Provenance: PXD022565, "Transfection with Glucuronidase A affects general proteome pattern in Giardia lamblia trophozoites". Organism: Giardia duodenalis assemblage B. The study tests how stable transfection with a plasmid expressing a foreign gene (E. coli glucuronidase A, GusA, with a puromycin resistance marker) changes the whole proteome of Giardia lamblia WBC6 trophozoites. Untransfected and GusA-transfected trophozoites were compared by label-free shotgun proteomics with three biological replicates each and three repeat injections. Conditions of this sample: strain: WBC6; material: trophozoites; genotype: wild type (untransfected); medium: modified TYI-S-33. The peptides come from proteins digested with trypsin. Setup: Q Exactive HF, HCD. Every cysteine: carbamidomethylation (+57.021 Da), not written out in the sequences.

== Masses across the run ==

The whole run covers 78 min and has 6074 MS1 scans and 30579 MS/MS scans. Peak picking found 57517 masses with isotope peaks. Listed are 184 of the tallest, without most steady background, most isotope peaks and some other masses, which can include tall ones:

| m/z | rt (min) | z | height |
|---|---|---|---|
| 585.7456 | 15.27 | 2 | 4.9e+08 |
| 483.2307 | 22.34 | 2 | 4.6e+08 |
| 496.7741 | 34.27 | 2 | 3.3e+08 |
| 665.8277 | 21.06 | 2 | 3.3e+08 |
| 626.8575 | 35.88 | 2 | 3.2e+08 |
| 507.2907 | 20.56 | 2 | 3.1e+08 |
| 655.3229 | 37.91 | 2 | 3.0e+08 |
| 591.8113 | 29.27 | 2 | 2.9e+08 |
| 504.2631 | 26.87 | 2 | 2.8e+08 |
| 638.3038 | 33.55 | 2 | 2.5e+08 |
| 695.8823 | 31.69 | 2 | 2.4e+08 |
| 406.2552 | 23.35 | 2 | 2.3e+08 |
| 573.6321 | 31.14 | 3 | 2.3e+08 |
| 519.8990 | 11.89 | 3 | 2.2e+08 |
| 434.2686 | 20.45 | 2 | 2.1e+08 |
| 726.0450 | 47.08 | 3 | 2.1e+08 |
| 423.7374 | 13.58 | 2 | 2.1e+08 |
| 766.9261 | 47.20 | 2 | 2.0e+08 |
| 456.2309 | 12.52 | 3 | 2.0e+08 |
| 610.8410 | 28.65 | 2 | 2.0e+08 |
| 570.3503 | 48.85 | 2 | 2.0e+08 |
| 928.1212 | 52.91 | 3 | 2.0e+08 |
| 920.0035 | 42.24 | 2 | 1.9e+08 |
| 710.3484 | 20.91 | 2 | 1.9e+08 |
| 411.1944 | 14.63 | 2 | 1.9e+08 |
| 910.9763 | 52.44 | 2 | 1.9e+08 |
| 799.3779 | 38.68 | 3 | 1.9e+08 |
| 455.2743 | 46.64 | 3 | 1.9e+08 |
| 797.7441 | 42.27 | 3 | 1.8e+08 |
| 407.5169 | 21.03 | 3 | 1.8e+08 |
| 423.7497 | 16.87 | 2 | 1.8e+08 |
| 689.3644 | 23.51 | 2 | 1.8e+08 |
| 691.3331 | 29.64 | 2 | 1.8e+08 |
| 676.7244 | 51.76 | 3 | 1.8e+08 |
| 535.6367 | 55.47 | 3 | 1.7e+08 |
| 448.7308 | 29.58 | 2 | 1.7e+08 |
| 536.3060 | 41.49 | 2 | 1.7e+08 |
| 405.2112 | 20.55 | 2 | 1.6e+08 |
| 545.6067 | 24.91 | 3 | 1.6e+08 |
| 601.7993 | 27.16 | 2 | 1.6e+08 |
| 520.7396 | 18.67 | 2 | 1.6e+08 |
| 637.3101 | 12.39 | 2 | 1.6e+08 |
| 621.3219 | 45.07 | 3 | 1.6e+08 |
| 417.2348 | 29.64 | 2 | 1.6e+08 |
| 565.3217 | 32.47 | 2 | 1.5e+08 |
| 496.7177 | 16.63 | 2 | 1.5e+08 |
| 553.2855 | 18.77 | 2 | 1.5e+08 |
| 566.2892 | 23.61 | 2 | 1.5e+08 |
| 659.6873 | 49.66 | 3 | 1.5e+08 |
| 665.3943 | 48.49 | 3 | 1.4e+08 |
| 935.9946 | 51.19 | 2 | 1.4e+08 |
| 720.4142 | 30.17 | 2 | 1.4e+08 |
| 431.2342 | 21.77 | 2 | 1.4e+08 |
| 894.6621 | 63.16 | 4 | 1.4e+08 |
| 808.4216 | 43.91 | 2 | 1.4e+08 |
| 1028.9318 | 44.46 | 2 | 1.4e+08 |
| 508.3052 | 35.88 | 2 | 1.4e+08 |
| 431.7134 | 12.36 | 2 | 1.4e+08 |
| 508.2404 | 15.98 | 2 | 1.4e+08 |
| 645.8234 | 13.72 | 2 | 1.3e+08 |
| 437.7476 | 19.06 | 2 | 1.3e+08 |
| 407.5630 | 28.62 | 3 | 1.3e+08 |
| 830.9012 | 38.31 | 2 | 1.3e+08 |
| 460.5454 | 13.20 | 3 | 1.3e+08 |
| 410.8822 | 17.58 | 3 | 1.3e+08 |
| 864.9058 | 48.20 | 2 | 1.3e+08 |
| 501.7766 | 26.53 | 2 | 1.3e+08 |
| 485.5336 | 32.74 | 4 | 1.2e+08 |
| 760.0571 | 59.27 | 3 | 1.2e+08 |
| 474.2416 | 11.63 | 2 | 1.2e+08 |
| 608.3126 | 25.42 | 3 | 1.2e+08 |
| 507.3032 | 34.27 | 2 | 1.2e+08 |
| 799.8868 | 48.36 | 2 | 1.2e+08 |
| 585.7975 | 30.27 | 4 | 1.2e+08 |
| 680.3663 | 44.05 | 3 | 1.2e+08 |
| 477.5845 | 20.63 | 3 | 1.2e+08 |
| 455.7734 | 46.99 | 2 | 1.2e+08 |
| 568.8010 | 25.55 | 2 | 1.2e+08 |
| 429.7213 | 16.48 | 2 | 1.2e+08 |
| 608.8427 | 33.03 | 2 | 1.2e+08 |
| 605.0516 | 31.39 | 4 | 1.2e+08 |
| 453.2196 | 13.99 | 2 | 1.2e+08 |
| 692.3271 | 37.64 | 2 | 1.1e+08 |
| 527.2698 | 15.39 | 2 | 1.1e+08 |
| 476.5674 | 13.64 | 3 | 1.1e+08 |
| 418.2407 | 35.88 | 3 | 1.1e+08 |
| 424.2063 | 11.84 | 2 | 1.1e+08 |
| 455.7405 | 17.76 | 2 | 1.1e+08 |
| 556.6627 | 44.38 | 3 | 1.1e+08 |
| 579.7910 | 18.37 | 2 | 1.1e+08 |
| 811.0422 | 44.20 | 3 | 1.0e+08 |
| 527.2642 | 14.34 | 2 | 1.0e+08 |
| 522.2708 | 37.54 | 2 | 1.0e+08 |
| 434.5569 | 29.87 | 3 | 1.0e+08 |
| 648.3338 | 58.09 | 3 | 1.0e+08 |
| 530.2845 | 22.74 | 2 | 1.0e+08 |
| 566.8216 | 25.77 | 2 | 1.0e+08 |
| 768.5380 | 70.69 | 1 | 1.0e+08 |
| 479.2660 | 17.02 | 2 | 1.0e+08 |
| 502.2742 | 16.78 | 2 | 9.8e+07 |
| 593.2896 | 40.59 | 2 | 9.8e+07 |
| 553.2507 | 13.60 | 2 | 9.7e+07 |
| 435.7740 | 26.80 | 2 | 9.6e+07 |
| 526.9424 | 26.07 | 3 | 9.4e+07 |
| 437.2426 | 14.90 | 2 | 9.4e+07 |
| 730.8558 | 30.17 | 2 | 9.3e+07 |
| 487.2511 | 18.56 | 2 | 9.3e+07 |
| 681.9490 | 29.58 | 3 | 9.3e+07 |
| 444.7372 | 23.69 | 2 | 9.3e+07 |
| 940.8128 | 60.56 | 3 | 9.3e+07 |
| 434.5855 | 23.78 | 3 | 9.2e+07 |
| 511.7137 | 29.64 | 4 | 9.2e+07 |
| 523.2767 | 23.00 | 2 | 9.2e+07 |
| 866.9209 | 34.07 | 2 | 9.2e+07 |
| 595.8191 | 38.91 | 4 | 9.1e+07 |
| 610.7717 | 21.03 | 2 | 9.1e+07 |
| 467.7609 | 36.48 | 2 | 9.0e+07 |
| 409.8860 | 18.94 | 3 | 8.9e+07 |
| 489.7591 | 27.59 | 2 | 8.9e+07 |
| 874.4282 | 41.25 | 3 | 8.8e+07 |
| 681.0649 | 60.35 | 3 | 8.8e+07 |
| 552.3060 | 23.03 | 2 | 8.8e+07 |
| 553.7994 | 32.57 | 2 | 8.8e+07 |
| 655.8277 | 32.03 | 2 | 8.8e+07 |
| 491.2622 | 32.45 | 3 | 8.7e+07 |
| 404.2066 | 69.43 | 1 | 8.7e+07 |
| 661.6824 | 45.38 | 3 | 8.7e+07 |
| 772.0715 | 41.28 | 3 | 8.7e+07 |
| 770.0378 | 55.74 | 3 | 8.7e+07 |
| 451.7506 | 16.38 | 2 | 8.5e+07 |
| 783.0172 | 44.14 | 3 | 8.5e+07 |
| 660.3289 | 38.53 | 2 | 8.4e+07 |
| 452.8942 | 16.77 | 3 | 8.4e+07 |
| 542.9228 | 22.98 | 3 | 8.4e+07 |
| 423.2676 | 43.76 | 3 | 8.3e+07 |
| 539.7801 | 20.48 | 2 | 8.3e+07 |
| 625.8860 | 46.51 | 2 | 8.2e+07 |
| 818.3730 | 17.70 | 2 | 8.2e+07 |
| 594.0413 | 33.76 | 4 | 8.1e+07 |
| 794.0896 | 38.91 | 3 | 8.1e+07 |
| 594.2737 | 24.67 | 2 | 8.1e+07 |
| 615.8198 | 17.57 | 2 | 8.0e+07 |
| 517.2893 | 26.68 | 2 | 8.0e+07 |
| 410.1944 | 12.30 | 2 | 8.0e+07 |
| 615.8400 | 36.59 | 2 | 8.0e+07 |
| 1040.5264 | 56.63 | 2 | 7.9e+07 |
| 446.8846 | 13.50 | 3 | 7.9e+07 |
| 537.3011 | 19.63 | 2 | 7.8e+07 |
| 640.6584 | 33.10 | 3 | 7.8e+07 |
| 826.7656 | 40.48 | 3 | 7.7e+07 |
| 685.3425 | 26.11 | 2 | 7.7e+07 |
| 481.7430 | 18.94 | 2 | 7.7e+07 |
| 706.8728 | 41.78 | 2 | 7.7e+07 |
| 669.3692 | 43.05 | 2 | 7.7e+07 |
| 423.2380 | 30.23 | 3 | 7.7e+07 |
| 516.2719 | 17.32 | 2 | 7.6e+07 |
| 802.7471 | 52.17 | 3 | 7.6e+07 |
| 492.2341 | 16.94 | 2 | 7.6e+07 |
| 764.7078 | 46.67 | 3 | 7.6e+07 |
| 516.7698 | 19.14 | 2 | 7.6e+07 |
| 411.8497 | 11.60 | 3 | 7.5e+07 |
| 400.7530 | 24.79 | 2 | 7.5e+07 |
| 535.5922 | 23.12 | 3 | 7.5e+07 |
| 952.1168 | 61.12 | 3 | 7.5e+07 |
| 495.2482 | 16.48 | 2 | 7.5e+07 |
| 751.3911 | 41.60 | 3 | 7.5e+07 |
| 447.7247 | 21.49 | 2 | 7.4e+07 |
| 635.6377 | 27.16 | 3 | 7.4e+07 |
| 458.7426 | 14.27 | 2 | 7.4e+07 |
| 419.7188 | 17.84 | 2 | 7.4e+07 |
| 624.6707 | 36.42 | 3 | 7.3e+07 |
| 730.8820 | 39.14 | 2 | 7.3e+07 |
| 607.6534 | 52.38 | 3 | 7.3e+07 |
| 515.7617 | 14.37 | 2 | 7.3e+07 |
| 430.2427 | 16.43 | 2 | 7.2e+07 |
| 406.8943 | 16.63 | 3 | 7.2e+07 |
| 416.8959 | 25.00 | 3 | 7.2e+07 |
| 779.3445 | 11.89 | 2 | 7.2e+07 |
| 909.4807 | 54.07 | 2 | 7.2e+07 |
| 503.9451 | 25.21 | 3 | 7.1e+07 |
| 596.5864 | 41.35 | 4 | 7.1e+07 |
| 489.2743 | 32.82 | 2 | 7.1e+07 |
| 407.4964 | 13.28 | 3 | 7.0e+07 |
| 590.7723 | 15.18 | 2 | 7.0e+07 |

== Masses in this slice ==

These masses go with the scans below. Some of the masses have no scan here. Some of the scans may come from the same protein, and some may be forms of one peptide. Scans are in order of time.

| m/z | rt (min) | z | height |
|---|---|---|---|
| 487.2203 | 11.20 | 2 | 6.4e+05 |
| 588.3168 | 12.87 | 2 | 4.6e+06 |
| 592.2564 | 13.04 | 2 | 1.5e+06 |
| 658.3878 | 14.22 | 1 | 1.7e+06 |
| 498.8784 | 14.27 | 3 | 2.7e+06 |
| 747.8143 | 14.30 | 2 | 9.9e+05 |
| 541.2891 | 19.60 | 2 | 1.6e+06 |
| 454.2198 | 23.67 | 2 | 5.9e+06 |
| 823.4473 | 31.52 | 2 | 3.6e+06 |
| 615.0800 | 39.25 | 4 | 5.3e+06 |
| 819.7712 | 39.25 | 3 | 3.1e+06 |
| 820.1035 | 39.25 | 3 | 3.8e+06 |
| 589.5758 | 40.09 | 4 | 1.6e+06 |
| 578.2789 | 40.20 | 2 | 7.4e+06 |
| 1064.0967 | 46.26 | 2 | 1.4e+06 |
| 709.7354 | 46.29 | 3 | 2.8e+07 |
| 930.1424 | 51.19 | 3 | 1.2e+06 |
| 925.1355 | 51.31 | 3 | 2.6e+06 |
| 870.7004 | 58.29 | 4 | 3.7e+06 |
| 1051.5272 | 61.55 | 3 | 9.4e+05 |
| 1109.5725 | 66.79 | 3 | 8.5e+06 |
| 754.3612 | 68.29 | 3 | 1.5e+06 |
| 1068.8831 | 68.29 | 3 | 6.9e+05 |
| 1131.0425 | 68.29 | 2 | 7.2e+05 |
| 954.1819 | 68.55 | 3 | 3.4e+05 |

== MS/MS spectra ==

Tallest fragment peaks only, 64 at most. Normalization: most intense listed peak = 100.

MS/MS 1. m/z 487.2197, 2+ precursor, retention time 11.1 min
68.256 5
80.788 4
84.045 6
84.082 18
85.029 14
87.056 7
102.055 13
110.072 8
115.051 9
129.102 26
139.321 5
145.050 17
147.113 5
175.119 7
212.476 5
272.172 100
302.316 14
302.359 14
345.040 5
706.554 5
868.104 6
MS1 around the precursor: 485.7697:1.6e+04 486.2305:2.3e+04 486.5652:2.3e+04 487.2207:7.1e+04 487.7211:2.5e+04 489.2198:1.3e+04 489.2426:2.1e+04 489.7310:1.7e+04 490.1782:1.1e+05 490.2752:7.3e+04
First choice: GGENQTDPR
Conf.: uncertain, 60%
Labelled peaks: 272.172 [y2]; 102.055 [imm E]; 115.051 [b2]; 175.119 [y1]; 87.056 [a2]; 84.045 [imm E-18]

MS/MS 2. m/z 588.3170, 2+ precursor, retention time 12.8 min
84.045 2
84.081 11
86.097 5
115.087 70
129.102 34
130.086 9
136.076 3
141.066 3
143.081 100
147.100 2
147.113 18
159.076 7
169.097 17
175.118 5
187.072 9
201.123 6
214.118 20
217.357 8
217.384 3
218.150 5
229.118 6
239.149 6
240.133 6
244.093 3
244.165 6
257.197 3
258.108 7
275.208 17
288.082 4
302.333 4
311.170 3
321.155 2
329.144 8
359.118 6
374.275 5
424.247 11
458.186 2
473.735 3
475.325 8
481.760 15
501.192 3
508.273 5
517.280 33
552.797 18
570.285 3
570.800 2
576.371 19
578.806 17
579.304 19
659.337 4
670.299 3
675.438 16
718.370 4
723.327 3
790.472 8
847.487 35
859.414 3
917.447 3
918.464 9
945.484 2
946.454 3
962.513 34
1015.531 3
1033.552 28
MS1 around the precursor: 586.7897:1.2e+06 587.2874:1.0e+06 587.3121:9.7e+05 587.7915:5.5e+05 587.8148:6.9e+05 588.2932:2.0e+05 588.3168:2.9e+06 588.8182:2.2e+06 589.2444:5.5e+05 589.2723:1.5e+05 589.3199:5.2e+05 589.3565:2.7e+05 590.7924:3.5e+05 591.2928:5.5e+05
First choice: AAADGDVTTVKK
Conf.: secure, 99%
Labelled peaks: 143.081 [b2]; 115.087 [a2]; 847.487 [y8]; 962.513 [y9]; 129.102 [y1-18]; 517.280 [y10^2]; 1033.552 [y10]; 214.118 [b3]; 576.371 [y5]; 552.797 [y11^2]; 147.113 [y1]; 275.208 [y2]; 675.438 [y6]; 481.760 [y9^2]; 84.081 [imm K-17]; 424.247 [y8^2]; 130.086 [y1-17]; 187.072 [AD internal]; 790.472 [y7]; 475.325 [y4]; 329.144 [b4]; 159.076 [AD-28 internal]; 258.108 [AAD internal]; 201.123 [VT internal]; 359.118 [ADGD internal]; 508.273 [y10-18^2]; 374.275 [y3]; 288.082 [DGD internal]; 1015.531 [y10-18]; 501.192 [b6]; 257.197 [y2-18]; 244.093 [ADG internal]; 945.484 [y9-17]

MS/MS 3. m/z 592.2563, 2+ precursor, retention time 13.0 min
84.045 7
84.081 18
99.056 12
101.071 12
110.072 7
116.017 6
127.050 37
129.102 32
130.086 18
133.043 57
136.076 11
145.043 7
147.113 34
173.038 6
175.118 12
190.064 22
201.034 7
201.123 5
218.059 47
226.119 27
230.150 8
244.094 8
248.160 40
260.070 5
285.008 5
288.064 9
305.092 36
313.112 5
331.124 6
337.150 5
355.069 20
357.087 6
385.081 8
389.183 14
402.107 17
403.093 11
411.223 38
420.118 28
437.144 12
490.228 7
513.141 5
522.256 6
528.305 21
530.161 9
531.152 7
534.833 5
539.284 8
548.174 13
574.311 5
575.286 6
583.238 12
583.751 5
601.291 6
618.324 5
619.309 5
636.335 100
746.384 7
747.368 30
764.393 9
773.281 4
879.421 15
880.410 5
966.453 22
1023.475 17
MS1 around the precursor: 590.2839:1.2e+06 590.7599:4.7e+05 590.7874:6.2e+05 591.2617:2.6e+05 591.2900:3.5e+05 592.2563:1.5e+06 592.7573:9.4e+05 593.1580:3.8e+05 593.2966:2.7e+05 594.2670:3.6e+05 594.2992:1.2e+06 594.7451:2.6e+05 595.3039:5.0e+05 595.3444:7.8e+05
First choice: CGSDQPQYTK
Conf.: secure, 99%
Labelled peaks: 636.335 [y5]; 133.043 [a1]; 218.059 [b2]; 248.160 [y2]; 411.223 [y3]; 305.092 [b3]; 147.113 [y1]; 129.102 [y1-18]; 747.368 [y6-17]; 420.118 [b4]; 226.119 [QP internal]; 190.064 [a2]; 966.453 [y8]; 84.081 [imm K-17]; 130.086 [y1-17]; 402.107 [b4-18]; 1023.475 [y9]; 879.421 [y7]; 389.183 [PQY internal]; 548.174 [b5]; 101.071 [imm Q]; 136.076 [imm Y]; 530.161 [b5-18]; 764.393 [y6]; 539.284 [y4]; 230.150 [y2-18]; 244.094 [DQ internal]; 490.228 [PQYT internal]; 746.384 [y6-18]; 531.152 [b5-17]; 84.045 [imm Q-17]; 522.256 [y4-17]; 331.124 [SDQ internal]; 618.324 [y5-18]; 619.309 [y5-17]; 313.112 [SDQ-18 internal]; 773.281 [b7]

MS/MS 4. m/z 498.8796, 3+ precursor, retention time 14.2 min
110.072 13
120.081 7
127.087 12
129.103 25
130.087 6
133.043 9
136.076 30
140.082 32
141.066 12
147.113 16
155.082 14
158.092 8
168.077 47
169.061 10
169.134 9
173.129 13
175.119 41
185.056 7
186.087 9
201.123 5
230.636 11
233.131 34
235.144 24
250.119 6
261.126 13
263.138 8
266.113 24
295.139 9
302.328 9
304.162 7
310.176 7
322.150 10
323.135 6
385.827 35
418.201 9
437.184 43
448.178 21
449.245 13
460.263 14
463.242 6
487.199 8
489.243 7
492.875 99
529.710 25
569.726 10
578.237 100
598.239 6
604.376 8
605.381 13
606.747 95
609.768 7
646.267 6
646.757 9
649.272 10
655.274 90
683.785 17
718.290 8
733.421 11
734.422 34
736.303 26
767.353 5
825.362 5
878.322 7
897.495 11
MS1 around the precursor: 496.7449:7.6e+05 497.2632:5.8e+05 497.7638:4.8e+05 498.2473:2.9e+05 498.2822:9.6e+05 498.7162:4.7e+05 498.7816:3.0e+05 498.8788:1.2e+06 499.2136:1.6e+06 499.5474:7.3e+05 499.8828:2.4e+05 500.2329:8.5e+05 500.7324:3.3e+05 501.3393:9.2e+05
First choice: QGPGPYCCDRER
Conf.: secure, 99%
Labelled peaks: 578.237 [y8^2]; 492.875 [precursor-18^3]; 606.747 [y9^2]; 655.274 [y10^2]; 168.077 [b2-18]; 437.184 [y10^3]; 175.119 [y1]; 233.131 [PY-28 internal]; 136.076 [imm Y]; 529.710 [y7^2]; 266.113 [b3-17]; 448.178 [y6^2]; 683.785 [y11^2]; 155.082 [GP internal]; 460.263 [y3]; 261.126 [PY internal]; 127.087 [GP-28 internal]; 230.636 [y3^2]; 169.061 [b2-17]; 569.726 [y8-17^2]; 322.150 [b4-18]; 646.757 [y10-17^2]; 133.043 [imm C(cam)]; 186.087 [b2]; 718.290 [y5-17]; 158.092 [a2]; 304.162 [y2]; 878.322 [y6-17]; 598.239 [y9-17^2]; 323.135 [b4-17]; 646.267 [y10-18^2]

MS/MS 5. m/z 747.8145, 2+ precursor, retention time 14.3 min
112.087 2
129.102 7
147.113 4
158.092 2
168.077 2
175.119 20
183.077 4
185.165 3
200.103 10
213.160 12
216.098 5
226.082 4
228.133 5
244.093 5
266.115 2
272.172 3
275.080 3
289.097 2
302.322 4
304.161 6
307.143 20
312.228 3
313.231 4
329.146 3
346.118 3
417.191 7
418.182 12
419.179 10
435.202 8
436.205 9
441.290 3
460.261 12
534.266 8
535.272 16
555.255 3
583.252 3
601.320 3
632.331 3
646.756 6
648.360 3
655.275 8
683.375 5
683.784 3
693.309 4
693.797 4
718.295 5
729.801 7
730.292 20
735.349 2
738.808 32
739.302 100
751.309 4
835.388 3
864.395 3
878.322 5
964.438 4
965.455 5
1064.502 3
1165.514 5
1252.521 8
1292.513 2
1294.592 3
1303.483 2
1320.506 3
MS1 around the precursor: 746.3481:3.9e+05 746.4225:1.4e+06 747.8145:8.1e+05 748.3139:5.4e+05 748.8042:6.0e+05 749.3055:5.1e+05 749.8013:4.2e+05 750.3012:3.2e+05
The same neutral mass as scan 4, at another charge and at about the same time. Shared peaks include that scan's y1, y2, y3, y10^2 and y11^2.
First choice: QGPGPYCCDRER
Conf.: probable, 90%
Labelled peaks: 739.302 [precursor-17^2]; 738.808 [precursor-18^2]; 175.119 [y1]; 460.261 [y3]; 655.275 [y10^2]; 304.161 [y2]; 646.756 [y10-17^2]; 718.295 [y5-17]; 878.322 [y6-17]; 1320.506 [b11]; 683.784 [y11^2]; 583.252 [b6-17]; 266.115 [b3-17]; 112.087 [imm R-17]; 1303.483 [b11-17]; 1292.513 [y10-17]; 158.092 [a2]; 168.077 [b2-18]

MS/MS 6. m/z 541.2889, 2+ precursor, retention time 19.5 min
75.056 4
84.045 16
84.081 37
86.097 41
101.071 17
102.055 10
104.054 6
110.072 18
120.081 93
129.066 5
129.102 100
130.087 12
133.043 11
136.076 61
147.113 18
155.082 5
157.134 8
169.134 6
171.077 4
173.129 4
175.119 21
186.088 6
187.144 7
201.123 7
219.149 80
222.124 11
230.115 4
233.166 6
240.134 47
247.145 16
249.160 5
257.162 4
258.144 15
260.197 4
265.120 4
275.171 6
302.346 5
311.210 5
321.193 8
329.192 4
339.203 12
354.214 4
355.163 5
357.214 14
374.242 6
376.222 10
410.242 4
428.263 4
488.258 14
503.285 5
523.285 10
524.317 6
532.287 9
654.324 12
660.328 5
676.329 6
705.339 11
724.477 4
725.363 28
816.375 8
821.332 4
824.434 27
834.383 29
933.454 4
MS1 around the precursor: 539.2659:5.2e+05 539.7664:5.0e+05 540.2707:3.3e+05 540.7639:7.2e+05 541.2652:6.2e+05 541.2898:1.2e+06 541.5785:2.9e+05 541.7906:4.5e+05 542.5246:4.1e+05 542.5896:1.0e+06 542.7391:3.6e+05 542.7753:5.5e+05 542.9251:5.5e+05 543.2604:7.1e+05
First choice: EKVAMFTQK
Conf.: secure, 99%
Labelled peaks: 129.102 [y1-18]; 120.081 [imm F]; 240.134 [b2-18]; 84.081 [imm K-17]; 725.363 [y6]; 824.434 [y7]; 147.113 [y1]; 101.071 [imm Q]; 84.045 [imm E-18]; 258.144 [b2]; 357.214 [b3]; 339.203 [b3-18]; 654.324 [y5]; 130.087 [y1-17]; 523.285 [y4]; 376.222 [y3]; 102.055 [a1]; 532.287 [precursor-18^2]; 104.054 [imm M]; 275.171 [y2]; 410.242 [b4-18]; 257.162 [y2-18]

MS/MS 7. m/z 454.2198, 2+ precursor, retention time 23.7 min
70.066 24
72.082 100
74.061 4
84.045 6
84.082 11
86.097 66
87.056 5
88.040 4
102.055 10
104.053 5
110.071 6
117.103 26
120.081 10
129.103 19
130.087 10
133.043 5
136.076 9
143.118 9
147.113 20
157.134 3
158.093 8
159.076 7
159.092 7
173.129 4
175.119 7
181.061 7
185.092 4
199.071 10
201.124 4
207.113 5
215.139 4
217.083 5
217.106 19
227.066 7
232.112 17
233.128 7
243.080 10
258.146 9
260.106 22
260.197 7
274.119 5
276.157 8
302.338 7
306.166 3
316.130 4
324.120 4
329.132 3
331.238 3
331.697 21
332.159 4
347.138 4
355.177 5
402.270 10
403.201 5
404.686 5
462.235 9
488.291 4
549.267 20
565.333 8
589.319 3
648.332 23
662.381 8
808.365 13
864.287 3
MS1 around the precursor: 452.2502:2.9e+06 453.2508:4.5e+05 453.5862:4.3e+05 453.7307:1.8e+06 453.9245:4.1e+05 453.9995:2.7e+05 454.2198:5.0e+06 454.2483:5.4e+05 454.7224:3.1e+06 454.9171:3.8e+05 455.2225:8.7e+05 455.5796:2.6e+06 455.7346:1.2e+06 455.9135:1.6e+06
First choice: VCVSWEK
Conf.: secure, 99%
Labelled peaks: 72.082 [imm V]; 648.332 [y5]; 260.106 [b2]; 147.113 [y1]; 549.267 [y4]; 129.103 [y1-18]; 232.112 [a2]; 808.365 [y6]; 84.082 [imm K-17]; 102.055 [imm E]; 130.087 [y1-17]; 258.146 [y2-18]; 462.235 [y3]; 276.157 [y2]; 159.092 [imm W]; 84.045 [imm E-18]; 133.043 [imm C(cam)]; 404.686 [y6^2]; 347.138 [CVS internal]

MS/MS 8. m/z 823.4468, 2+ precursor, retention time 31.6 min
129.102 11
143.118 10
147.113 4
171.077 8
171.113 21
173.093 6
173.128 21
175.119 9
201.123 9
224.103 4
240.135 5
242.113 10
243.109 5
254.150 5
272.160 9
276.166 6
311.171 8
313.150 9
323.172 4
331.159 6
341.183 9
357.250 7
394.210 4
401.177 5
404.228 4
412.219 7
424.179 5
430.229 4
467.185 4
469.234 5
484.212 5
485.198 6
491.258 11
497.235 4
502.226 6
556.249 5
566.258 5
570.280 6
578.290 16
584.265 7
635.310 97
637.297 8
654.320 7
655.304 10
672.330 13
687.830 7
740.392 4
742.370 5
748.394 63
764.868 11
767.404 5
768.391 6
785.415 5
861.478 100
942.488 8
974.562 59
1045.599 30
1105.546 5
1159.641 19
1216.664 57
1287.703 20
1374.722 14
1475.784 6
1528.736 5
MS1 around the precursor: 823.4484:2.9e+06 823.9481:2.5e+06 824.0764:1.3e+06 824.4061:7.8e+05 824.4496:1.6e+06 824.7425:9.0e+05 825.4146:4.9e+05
First choice: VATSAGNAILLGSSQTR
Conf.: secure, 99%
Labelled peaks: 861.478 [y8]; 635.310 [y6]; 748.394 [y7]; 974.562 [y9]; 1216.664 [y12]; 1045.599 [y10]; 171.113 [b2]; 1287.703 [y13]; 1159.641 [y11]; 578.290 [y5]; 1374.722 [y14]; 672.330 [b8]; 491.258 [y4]; 143.118 [a2]; 655.304 [b8-17]; 272.160 [b3]; 341.183 [b4-18]; 175.119 [y1]; 412.219 [b5-18]; 654.320 [b8-18]; 584.265 [b7-17]; 331.159 [ATSA internal]; 173.093 [AT internal]; 1475.784 [y15]; 768.391 [b9-17]; 276.166 [y2]; 254.150 [b3-18]; 767.404 [b9-18]; 785.415 [b9]; 243.109 [AGN internal]; 404.228 [y3]; 430.229 [b5]
Another precursor seems to contribute: TVTAKPDQTPGPGDYEQDVNPIK [z=3] - 147.113 [y1]; 201.123 [b2]; 357.250 [y3]; 942.488 [b9]; 1105.546 [y9]; 1528.736 [b15]

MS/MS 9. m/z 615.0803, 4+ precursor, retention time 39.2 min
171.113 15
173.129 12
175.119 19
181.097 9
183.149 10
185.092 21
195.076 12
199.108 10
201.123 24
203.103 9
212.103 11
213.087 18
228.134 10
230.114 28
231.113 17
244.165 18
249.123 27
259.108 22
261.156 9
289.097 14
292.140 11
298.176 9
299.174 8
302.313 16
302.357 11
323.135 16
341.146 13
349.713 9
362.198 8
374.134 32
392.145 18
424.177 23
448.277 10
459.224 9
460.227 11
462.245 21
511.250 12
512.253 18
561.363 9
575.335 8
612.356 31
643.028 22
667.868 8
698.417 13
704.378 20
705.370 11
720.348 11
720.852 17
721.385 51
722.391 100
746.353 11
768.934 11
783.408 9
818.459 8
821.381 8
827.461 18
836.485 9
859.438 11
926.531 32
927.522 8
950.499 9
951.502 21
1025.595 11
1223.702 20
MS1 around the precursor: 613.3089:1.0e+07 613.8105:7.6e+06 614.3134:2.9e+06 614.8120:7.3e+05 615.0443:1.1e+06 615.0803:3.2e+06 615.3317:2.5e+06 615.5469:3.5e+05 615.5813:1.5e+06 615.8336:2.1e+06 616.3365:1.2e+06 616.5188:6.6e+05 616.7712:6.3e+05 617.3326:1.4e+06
First choice: ETQTAPGHVAIEPTVVEHISTLK
Conf.: probable, 90%
Labelled peaks: 926.531 [y8]; 612.356 [y11^2]; 643.028 [y18^3]; 462.245 [PGHVA internal]; 1223.702 [y11]; 213.087 [b2-18]; 827.461 [y7]; 698.417 [y6]; 341.146 [b3-18]; 768.934 [y14^2]; 1025.595 [y9]; 292.140 [PGH internal]; 448.277 [y4]; 561.363 [y5]; 349.713 [y6^2]; 203.103 [a2]; 298.176 [PTV internal]; 818.459 [y15^2]; 667.868 [y12-18^2]

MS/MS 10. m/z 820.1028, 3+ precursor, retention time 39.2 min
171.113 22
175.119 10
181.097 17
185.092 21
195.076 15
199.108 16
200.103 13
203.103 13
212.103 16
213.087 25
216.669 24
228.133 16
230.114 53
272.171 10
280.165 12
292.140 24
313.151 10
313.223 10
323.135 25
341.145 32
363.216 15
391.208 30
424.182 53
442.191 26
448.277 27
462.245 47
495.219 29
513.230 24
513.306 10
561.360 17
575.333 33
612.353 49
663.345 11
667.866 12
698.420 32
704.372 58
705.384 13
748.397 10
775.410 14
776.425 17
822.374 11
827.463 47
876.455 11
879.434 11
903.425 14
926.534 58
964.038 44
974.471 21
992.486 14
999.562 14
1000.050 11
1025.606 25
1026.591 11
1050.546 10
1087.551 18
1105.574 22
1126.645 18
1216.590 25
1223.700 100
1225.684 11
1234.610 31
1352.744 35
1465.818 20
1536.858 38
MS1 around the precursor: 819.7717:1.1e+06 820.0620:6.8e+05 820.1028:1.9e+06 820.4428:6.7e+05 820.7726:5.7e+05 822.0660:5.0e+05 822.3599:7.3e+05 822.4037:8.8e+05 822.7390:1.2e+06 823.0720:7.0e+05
First choice: ETQTAPGHVAIEPTVVEHISTLK picked at isotope +1
Conf.: secure, 99%
Labelled peaks: 1223.700 [y11]; 926.534 [y8]; 230.114 [TQ internal]; 612.353 [y11^2]; 462.245 [PGHVA internal]; 827.463 [y7]; 964.038 [y18^2]; 1536.858 [y14]; 1352.744 [y12]; 575.333 [PGHVAI internal]; 341.145 [b3-18]; 698.420 [y6]; 1234.610 [b12]; 391.208 [PGHV internal]; 448.277 [y4]; 442.191 [b4-18]; 213.087 [b2-18]; 1216.590 [b12-18]; 1025.606 [y9]; 292.140 [PGH internal]; 513.230 [b5-18]; 1105.574 [b11]; 171.113 [VA internal]; 974.471 [b10-18]; 1465.818 [y13]; 1126.645 [y10]; 1087.551 [b11-18]; 181.097 [PT-18 internal]; 561.360 [y5]; 199.108 [PT internal]; 212.103 [TQ-18 internal]; 992.486 [b10]; 903.425 [b9-18]; 999.562 [y19^2]; 203.103 [a2]; 667.866 [y12-18^2]; 663.345 [PTVVEH internal]; 822.374 [b8]; 513.306 [y9^2]

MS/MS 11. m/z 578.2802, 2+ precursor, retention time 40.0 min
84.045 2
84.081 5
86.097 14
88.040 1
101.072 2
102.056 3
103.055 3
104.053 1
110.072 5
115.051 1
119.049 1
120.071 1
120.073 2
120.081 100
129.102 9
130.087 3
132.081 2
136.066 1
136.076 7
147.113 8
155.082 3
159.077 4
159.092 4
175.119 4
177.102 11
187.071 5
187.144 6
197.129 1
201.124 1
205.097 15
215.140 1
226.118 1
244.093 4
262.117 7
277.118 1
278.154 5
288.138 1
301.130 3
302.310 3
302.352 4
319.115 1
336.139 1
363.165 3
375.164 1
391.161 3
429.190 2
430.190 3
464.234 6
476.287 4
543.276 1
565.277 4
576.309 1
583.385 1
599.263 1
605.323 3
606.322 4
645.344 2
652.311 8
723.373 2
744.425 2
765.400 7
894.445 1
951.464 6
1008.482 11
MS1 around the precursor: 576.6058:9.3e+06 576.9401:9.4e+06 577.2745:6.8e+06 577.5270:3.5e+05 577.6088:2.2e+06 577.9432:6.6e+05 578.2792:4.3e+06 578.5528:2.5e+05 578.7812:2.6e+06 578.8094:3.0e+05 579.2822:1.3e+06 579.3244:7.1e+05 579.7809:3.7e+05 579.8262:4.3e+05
First choice: FGGELSTWMK
Conf.: secure, 99%
Labelled peaks: 120.081 [imm F]; 205.097 [b2]; 86.097 [imm L/I]; 177.102 [a2]; 1008.482 [y9]; 129.102 [y1-18]; 652.311 [y5]; 147.113 [y1]; 765.400 [y6]; 262.117 [b3]; 951.464 [y8]; 464.234 [y3]; 187.071 [GE internal]; 84.081 [imm K-17]; 278.154 [y2]; 159.077 [GE-28 internal]; 565.277 [y4]; 244.093 [GGE internal]; 159.092 [imm W]; 130.087 [y1-17]; 102.056 [imm E]; 391.161 [b4]; 363.165 [a4]; 84.045 [imm E-18]; 894.445 [y7]; 375.164 [STW internal]; 115.051 [GG internal]; 201.124 [LS internal]; 104.053 [imm M]

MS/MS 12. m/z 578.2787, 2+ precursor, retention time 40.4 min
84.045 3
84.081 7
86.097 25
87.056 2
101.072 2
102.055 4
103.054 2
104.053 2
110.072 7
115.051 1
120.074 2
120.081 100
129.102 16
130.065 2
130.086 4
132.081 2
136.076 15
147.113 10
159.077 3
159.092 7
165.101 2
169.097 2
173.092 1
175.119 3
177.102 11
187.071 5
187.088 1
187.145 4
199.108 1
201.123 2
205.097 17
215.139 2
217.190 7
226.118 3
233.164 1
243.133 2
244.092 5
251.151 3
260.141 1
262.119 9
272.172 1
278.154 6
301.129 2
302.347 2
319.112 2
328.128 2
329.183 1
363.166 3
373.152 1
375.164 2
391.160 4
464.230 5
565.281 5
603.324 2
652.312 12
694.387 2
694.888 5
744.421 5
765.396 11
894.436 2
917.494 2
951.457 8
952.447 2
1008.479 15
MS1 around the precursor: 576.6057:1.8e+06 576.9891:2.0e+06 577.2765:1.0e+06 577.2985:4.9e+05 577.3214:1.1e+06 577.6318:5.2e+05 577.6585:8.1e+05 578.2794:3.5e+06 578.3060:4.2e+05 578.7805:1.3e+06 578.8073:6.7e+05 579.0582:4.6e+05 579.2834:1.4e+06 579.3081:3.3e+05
The same precursor as scan 11 and at about the same time. Recurring here: that scan's y2, y3, y4, y5, y6, y7, y8 and y9.
First choice: FGGELSTWMK
Conf.: secure, 99%
Labelled peaks: 120.081 [imm F]; 86.097 [imm L/I]; 205.097 [b2]; 129.102 [y1-18]; 1008.479 [y9]; 652.312 [y5]; 765.396 [y6]; 177.102 [a2]; 147.113 [y1]; 262.119 [b3]; 951.457 [y8]; 84.081 [imm K-17]; 159.092 [imm W]; 278.154 [y2]; 187.071 [GE internal]; 244.092 [GGE internal]; 565.281 [y4]; 464.230 [y3]; 391.160 [b4]; 130.086 [y1-17]; 102.055 [imm E]; 363.166 [a4]; 159.077 [GE-28 internal]; 84.045 [imm E-18]; 104.053 [imm M]; 243.133 [EL internal]; 215.139 [EL-28 internal]; 375.164 [STW internal]; 894.436 [y7]; 87.056 [GG-28 internal]; 201.123 [LS internal]; 187.088 [b2-18]; 260.141 [y2-18]; 373.152 [b4-18]; 115.051 [GG internal]

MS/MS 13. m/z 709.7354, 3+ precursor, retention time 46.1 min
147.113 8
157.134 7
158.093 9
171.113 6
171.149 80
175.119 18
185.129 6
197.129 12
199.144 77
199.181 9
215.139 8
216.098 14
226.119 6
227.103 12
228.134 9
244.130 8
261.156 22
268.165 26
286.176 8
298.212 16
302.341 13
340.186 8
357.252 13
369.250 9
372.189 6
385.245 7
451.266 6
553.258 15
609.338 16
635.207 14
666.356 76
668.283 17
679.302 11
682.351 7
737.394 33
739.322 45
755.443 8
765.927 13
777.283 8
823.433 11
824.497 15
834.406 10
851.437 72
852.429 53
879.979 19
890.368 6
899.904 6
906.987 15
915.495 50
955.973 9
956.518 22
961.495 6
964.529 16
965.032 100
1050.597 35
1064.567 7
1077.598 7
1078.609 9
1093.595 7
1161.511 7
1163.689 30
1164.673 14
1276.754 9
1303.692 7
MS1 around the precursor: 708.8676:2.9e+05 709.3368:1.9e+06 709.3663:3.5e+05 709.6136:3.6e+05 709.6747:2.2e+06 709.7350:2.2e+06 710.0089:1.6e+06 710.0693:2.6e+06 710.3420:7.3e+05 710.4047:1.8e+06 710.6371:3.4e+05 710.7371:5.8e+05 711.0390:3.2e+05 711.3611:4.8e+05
First choice: VVVALDRAPELLNAGGTLYR
Conf.: secure, 99%
Labelled peaks: 965.032 [y18^2]; 171.149 [a2]; 199.144 [b2]; 666.356 [y6]; 851.437 [y8]; 915.495 [y17^2]; 1050.597 [b10]; 737.394 [y7]; 1163.689 [b11]; 956.518 [y18-17^2]; 879.979 [y16^2]; 175.119 [y1]; 298.212 [b3]; 609.338 [y5]; 964.529 [y9]; 906.987 [y17-17^2]; 824.497 [b8]; 216.098 [GGT internal]; 765.927 [y14^2]; 227.103 [PE internal]; 197.129 [TL-18 internal]; 823.433 [y15^2]; 834.406 [y8-17]; 369.250 [b4]; 158.093 [y1-17]; 228.134 [LN internal]; 1276.754 [b12]; 215.139 [TL internal]; 340.186 [PEL internal]; 157.134 [AL-28 internal]; 1303.692 [y12]; 1077.598 [y10]; 185.129 [AL internal]; 451.266 [y3]; 171.113 [VA internal]

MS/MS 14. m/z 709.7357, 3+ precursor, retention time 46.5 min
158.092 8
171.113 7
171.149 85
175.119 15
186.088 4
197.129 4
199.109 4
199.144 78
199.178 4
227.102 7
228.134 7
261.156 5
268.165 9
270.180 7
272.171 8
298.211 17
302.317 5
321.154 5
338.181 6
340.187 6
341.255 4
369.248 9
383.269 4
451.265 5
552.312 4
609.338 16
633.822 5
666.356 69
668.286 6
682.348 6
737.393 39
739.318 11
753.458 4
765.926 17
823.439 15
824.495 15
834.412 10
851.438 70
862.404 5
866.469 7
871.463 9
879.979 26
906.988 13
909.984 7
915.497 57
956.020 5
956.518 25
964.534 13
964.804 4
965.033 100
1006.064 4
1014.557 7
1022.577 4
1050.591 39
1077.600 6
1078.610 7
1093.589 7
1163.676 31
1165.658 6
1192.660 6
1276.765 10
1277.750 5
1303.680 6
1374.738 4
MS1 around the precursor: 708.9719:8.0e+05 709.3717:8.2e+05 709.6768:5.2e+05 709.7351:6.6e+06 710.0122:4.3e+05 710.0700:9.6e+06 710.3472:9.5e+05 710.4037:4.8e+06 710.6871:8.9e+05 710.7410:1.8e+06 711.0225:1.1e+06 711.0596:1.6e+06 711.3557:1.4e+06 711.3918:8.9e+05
The same precursor as scan 13 and at about the same time. Recurring here: that scan's y9, y10, y12, y14^2, y15^2, y16^2, y17^2 and y18^2.
First choice: VVVALDRAPELLNAGGTLYR
Conf.: secure, 99%
Labelled peaks: 965.033 [y18^2]; 171.149 [a2]; 199.144 [b2]; 851.438 [y8]; 666.356 [y6]; 915.497 [y17^2]; 1050.591 [b10]; 737.393 [y7]; 1163.676 [b11]; 879.979 [y16^2]; 956.518 [y18-17^2]; 298.211 [b3]; 765.926 [y14^2]; 609.338 [y5]; 824.495 [b8]; 823.439 [y15^2]; 175.119 [y1]; 906.988 [y17-17^2]; 964.534 [y9]; 834.412 [y8-17]; 1276.765 [b12]; 369.248 [b4]; 871.463 [y16-17^2]; 158.092 [y1-17]; 1014.557 [y19^2]; 1078.610 [y10 M+1]; 270.180 [VVA internal]; 227.102 [PE internal]; 228.134 [LN internal]; 171.113 [VA internal]; 338.181 [y2]; 1303.680 [y12]; 1077.600 [y10]; 340.187 [PEL internal]; 451.265 [y3]; 956.020 [y18-18^2]; 321.154 [y2-17]; 552.312 [y4]; 1006.064 [y19-17^2]; 1374.738 [y13]; 199.109 [PE-28 internal]; 341.255 [a4]; 186.088 [NA internal]; 753.458 [b7]

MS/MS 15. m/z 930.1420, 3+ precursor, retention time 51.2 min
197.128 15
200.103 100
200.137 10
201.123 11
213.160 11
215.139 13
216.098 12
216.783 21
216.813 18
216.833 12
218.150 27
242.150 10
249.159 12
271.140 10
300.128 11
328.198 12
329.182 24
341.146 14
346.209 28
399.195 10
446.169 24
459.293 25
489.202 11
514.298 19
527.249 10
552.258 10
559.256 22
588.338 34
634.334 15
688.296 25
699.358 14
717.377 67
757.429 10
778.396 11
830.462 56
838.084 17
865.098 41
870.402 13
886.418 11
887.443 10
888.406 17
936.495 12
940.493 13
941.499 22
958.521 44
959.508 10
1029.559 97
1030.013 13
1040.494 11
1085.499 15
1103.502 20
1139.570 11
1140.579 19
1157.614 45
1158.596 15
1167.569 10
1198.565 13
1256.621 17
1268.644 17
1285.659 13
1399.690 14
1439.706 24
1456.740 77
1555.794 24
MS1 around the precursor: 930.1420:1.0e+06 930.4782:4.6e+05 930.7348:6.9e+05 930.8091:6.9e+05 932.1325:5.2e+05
First choice: AQM(ox)DIESLNTLVGNQQAQIEELQAK picked at isotope +1
Conf.: probable, 85%
Runners-up: AQM(ox)DIESLN(deam)TLVGNQQAQIEELQAK (outside chance, 5%)
Labelled peaks, assuming the first: 200.103 [b2]; 1029.559 [y9]; 1456.740 [y13]; 717.377 [y6]; 830.462 [y7]; 1157.614 [y10]; 958.521 [y8]; 588.338 [y5]; 346.209 [y3]; 218.150 [y2]; 459.293 [y4]; 329.182 [y3-17]; 1555.794 [y14]; 1439.706 [y13-17]; 941.499 [y8-17]; 1140.579 [y10-17]; 1268.644 [y11-17]; 634.334 [y11-18^2]; 197.128 [TL-18 internal]; 215.139 [TL internal]; 216.098 [NT internal]; 328.198 [y3-18]; 201.123 [y2-17]; 213.160 [LV internal]; 300.128 [GNQ internal]; 242.150 [QI internal]; 271.140 [VGN internal]

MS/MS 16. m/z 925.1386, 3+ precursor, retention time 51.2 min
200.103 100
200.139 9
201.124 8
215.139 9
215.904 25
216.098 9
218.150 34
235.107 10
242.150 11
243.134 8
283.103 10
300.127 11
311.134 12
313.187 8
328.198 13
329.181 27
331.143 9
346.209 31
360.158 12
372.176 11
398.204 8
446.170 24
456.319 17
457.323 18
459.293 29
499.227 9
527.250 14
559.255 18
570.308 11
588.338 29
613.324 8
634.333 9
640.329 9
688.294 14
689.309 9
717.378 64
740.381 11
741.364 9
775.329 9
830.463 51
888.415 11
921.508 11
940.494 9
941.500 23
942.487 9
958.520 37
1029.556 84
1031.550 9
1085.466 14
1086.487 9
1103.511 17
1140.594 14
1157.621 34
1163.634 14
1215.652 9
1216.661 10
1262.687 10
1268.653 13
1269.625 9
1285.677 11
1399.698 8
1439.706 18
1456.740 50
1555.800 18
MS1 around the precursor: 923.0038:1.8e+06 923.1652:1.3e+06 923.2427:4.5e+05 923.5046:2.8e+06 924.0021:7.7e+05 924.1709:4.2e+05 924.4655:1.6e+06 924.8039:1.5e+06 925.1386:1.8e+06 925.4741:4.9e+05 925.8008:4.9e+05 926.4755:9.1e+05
First choice: AQMDIESLNTLVGNQQAQIEELQAK picked at isotope +2
Conf.: secure, 99%
Labelled peaks: 200.103 [b2]; 1029.556 [y9]; 717.378 [y6]; 830.463 [y7]; 1456.740 [y13]; 958.520 [y8]; 1157.621 [y10]; 218.150 [y2]; 346.209 [y3]; 459.293 [y4]; 588.338 [y5]; 329.181 [y3-17]; 446.170 [b4]; 941.500 [y8-17]; 1555.800 [y14]; 1439.706 [y13-17]; 559.255 [b5]; 1103.511 [b10]; 1140.594 [y10-17]; 688.294 [b6]; 1268.653 [y11-17]; 328.198 [y3-18]; 360.158 [MDI internal]; 888.415 [b8]; 1285.677 [y11]; 372.176 [IEE internal]; 242.150 [QI internal]; 570.308 [y10-18^2]; 942.487 [y17^2]; 216.098 [NT internal]; 634.333 [y11-18^2]; 200.139 [y2-18]; 331.143 [b3]; 775.329 [b7]; 215.139 [TL internal]; 1086.487 [b10-17]; 243.134 [IE internal]; 313.187 [AQI internal]; 201.124 [y2-17]

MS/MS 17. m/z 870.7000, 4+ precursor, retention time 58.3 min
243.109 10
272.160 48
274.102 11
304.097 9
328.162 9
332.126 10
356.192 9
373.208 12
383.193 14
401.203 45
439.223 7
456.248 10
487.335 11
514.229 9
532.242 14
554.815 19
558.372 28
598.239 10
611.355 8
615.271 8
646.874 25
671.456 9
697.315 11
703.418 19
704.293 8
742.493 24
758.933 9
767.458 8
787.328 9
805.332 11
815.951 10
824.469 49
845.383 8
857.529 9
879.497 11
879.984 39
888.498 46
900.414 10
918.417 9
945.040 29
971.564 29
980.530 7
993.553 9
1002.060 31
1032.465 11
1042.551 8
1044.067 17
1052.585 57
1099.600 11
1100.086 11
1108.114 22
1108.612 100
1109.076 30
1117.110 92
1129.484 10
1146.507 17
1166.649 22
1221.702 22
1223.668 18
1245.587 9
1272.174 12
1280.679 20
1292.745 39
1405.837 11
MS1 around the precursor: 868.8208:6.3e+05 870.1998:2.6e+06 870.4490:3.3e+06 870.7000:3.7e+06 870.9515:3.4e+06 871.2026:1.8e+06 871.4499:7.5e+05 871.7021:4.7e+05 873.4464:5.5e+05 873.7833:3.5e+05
First choice: SLAEMGDTLDNVETNLQNQIAIHNDAIAALRK picked at isotope +1
Conf.: probable, 90%
Labelled peaks: 1108.612 [y10]; 1117.110 [y20^2]; 1052.585 [y19^2]; 824.469 [y15^2]; 272.160 [b3]; 888.498 [y16^2]; 401.203 [b4]; 879.984 [y16-17^2]; 1292.745 [y12]; 1002.060 [y18^2]; 945.040 [y17^2]; 971.564 [y9]; 558.372 [y5]; 646.874 [y12^2]; 742.493 [y7]; 1166.649 [y21^2]; 1221.702 [y11]; 703.418 [y13^2]; 554.815 [y10^2]; 1223.668 [y22^2]; 1044.067 [y19-17^2]; 532.242 [b5]; 383.193 [b4-18]; 373.208 [a4]; 1272.174 [y23-18^2]; 487.335 [y4]; 805.332 [b8]; 1405.837 [y13]; 879.497 [y16-18^2]; 274.102 [GDT internal]; 815.951 [y15-17^2]; 243.109 [QN internal]; 1129.484 [b11-18]; 900.414 [b9-18]; 332.126 [AEM internal]; 857.529 [y8]; 671.456 [y6]; 304.097 [MGD internal]; 918.417 [b9]; 758.933 [y14-17^2]; 514.229 [b5-18]; 1245.587 [b23-18^2]; 993.553 [y18-17^2]; 787.328 [b8-18]; 356.192 [NLQ internal]; 611.355 [y11^2]; 704.293 [b7]

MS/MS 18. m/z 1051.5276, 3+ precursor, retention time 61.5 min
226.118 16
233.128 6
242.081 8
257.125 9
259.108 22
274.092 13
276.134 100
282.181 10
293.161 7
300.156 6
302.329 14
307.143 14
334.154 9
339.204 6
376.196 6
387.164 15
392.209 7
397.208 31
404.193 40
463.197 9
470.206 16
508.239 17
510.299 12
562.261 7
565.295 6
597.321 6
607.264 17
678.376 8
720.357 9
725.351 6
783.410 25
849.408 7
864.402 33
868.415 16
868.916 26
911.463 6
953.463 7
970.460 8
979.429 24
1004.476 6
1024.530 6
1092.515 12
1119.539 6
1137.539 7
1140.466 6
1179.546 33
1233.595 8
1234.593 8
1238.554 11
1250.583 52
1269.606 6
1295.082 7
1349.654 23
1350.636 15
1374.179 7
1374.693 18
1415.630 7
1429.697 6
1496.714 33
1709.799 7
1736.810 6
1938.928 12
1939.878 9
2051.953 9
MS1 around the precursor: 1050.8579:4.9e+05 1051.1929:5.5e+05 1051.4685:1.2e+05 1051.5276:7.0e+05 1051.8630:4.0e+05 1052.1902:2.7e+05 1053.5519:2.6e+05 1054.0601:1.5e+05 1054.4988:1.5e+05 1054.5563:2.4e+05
First choice: FQQPIADISVLNDNVFVASLDGSLHYCK picked at isotope +2
Conf.: probable, 90%
Labelled peaks: 276.134 [b2]; 1250.583 [y11]; 404.193 [b3]; 864.402 [y7]; 1496.714 [y13]; 1179.546 [y10]; 397.208 [PIAD internal]; 979.429 [y8]; 1349.654 [y12]; 259.108 [b2-17]; 1374.693 [y25^2 M+1]; 607.264 [y4]; 226.118 [QP internal]; 470.206 [y3]; 387.164 [b3-17]; 307.143 [y2]; 1092.515 [y9]; 282.181 [PIA internal]; 257.125 [QQ internal]; 720.357 [y5]; 1233.595 [y22^2]; 1374.179 [y25^2]; 339.204 [QPI internal]; 1429.697 [y26-17^2]; 1119.539 [y20^2]; 376.196 [a3]; 597.321 [PIADIS internal]; 300.156 [IAD internal]

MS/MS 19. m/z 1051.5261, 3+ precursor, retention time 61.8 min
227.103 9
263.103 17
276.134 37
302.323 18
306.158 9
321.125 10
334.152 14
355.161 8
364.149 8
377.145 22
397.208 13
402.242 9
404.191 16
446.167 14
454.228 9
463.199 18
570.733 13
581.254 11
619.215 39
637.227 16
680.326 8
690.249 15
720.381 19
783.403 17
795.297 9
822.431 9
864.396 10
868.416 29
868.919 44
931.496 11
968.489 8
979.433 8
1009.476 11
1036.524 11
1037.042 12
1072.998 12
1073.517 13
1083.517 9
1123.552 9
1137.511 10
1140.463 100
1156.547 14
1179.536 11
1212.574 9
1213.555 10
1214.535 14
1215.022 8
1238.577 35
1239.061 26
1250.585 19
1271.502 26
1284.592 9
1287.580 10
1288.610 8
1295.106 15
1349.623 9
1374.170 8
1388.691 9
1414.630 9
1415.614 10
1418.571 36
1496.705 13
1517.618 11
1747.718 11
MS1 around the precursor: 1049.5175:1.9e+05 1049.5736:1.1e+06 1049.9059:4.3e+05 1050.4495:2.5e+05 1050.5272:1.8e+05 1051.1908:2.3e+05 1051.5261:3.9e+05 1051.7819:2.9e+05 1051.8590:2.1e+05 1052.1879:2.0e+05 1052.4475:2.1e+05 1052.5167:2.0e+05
First choice: FQQPIADISVLNDNVFVASLDGSLHYCK picked at isotope +2
Conf.: probable, 90%
Labelled peaks: 276.134 [b2]; 1250.585 [y11]; 404.191 [b3]; 1496.705 [y13]; 1179.536 [y10]; 864.396 [y7]; 1349.623 [y12]; 979.433 [y8]; 1374.170 [y25^2]

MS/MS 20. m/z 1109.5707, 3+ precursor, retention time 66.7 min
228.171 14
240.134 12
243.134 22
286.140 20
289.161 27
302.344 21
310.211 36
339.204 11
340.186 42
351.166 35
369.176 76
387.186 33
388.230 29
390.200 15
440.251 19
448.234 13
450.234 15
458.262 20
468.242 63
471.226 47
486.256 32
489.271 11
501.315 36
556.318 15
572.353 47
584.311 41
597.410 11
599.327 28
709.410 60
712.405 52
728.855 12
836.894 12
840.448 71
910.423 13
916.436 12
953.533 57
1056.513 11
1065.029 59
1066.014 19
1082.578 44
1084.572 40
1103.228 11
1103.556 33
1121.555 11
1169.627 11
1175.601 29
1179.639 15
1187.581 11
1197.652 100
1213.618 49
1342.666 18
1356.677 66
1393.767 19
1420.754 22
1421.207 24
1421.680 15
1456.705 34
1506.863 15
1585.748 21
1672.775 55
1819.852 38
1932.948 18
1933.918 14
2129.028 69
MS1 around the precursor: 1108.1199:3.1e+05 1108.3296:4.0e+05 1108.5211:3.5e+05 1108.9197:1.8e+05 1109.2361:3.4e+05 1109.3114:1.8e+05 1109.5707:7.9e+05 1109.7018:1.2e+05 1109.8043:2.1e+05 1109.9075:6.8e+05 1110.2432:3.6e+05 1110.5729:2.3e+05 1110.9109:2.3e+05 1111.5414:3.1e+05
First choice: unassigned

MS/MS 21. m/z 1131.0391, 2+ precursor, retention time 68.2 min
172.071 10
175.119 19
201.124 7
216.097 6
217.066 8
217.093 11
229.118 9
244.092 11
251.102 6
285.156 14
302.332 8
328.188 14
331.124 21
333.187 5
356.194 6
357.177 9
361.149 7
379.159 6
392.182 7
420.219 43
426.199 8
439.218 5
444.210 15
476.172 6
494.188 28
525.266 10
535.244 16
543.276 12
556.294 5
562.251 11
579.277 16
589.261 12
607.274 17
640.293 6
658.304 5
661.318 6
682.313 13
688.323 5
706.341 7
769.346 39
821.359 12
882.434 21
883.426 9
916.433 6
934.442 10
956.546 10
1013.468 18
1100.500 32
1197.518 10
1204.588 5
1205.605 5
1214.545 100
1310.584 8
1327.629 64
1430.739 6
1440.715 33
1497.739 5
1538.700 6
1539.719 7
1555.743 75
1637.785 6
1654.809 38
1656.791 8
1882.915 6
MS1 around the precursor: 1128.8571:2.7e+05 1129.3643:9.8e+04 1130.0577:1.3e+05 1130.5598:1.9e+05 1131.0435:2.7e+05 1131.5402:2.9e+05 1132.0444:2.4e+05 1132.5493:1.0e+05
First choice: YSQDLVDLINSMLSFDSSAR
Conf.: secure, 99%
Labelled peaks: 1214.545 [y11]; 1555.743 [y14]; 1327.629 [y12]; 420.219 [y4]; 769.346 [y7]; 1654.809 [y15]; 1440.715 [y13]; 1100.500 [y10]; 494.188 [b4]; 882.434 [y8]; 331.124 [SQD internal]; 175.119 [y1]; 1013.468 [y9]; 607.274 [b5]; 579.277 [a5]; 535.244 [y5]; 444.210 [SQDL internal]; 328.188 [DLV internal]; 682.313 [y6]; 821.359 [b7]; 589.261 [b5-18]; 244.092 [QD internal]; 934.442 [b8]; 1197.518 [y11-17]; 229.118 [DL internal]; 357.177 [QDL internal]; 706.341 [b6]; 361.149 [b3-18]; 201.124 [LS internal]; 379.159 [b3]; 1637.785 [y15-17]; 251.102 [b2]; 1882.915 [y17]; 476.172 [b4-18]; 916.433 [b8-18]; 216.097 [SQ internal]; 1538.700 [y14-17]; 688.323 [b6-18]; 333.187 [y3]

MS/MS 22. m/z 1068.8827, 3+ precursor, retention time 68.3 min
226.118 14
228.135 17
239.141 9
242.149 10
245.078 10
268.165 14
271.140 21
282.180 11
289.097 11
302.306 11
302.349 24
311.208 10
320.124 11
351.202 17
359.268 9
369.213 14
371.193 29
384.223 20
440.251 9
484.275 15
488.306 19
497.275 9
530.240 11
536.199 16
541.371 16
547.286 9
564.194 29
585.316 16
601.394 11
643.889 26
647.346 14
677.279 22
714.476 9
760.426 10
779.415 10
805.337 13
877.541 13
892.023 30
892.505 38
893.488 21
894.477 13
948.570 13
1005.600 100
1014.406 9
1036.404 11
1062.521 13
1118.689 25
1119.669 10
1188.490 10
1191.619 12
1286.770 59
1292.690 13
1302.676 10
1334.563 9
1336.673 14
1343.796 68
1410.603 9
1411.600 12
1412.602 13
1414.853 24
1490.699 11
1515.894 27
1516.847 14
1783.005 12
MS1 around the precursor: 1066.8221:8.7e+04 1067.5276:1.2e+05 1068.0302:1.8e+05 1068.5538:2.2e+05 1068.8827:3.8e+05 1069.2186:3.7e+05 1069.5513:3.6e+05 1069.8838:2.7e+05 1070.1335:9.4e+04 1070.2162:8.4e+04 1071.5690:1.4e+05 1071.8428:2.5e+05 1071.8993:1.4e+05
First choice: DEDGFIQCAGIQSPGLTAGPAIGAYLIELVK picked at isotope +1
Conf.: secure, 99%
Labelled peaks: 1005.600 [y9]; 1343.796 [y13]; 1286.770 [y12]; 892.023 [y18^2]; 564.194 [b5]; 1515.894 [y15]; 643.889 [y12^2]; 1118.689 [y10]; 1414.853 [y14]; 677.279 [b6]; 488.306 [y4]; 536.199 [a5]; 268.165 [PGL internal]; 369.213 [PGLT internal]; 226.118 [AGP internal]; 805.337 [b7]; 948.570 [y8]; 877.541 [y7]; 601.394 [y5]; 289.097 [QC internal]; 1036.404 [b9]; 320.124 [DGF internal]; 282.180 [PAI internal]; 245.078 [b2]; 1188.490 [b11-18]; 242.149 [IQ internal]; 440.251 [PGLTA internal]; 359.268 [y3]; 497.275 [PGLTAG internal]; 1334.563 [b12]; 714.476 [y6]

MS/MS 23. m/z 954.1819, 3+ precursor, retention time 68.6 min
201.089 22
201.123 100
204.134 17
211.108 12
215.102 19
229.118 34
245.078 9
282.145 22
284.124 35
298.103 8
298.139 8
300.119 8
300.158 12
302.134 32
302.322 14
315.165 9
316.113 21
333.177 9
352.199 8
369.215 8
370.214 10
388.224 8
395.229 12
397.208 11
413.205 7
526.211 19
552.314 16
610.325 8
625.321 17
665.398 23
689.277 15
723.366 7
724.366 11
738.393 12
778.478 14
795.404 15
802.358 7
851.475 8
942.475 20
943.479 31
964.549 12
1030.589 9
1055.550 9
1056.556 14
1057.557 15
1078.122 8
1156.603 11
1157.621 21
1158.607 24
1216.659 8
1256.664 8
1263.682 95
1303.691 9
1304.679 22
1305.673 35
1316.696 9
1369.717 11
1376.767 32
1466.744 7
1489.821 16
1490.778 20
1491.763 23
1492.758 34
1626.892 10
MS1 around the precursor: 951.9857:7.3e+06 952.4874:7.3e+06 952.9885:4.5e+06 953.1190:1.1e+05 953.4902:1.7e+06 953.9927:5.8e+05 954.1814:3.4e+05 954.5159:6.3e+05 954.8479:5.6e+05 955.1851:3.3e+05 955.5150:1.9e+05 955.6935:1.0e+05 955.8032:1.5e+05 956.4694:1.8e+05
First choice: EVAEDYILSLTHIIPSDLLLTEFTK
Conf.: probable, 90%
Labelled peaks: 201.123 [a2]; 1263.682 [y11]; 229.118 [b2]; 1376.767 [y12]; 282.145 [b3-18]; 316.113 [AED internal]; 526.211 [b5-18]; 625.321 [y5]; 689.277 [b6-18]; 738.393 [y6]; 395.229 [y3]; 964.549 [y17^2]; 211.108 [b2-18]; 300.158 [b3]; 1626.892 [y14]; 1316.696 [y23^2]; 1216.659 [y21^2]; 298.103 [AED-18 internal]; 851.475 [y7]; 352.199 [LTH internal]; 300.119 [PSD internal]; 802.358 [b7-18]; 413.205 [IPSD internal]; 1466.744 [b13-18]

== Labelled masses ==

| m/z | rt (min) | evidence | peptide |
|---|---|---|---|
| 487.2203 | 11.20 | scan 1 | GGENQTDPR (uncertain) |
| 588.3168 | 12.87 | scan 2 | AAADGDVTTVKK |
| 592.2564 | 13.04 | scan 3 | CGSDQPQYTK |
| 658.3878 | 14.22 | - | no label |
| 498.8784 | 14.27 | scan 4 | QGPGPYCCDRER |
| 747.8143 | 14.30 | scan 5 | QGPGPYCCDRER |
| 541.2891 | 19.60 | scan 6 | EKVAMFTQK |
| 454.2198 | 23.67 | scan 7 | VCVSWEK |
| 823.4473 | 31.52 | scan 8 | VATSAGNAILLGSSQTR |
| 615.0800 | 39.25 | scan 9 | ETQTAPGHVAIEPTVVEHISTLK |
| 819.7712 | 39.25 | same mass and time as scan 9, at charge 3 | ETQTAPGHVAIEPTVVEHISTLK |
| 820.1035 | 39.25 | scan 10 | ETQTAPGHVAIEPTVVEHISTLK picked at isotope +1 |
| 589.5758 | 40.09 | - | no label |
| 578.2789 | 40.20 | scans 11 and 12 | FGGELSTWMK |
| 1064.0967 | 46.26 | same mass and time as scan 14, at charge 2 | VVVALDRAPELLNAGGTLYR |
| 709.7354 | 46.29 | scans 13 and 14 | VVVALDRAPELLNAGGTLYR |
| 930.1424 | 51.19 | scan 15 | AQM(ox)DIESLNTLVGNQQAQIEELQAK picked at isotope +1 |
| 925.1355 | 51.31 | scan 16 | AQMDIESLNTLVGNQQAQIEELQAK picked at isotope +2 |
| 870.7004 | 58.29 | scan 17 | SLAEMGDTLDNVETNLQNQIAIHNDAIAALRK picked at isotope +1 |
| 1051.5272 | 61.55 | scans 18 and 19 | FQQPIADISVLNDNVFVASLDGSLHYCK picked at isotope +2 |
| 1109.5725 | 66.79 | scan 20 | no label |
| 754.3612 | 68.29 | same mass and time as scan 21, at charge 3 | YSQDLVDLINSMLSFDSSAR |
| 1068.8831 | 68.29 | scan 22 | DEDGFIQCAGIQSPGLTAGPAIGAYLIELVK picked at isotope +1 |
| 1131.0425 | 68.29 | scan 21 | YSQDLVDLINSMLSFDSSAR |
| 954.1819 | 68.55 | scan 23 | EVAEDYILSLTHIIPSDLLLTEFTK |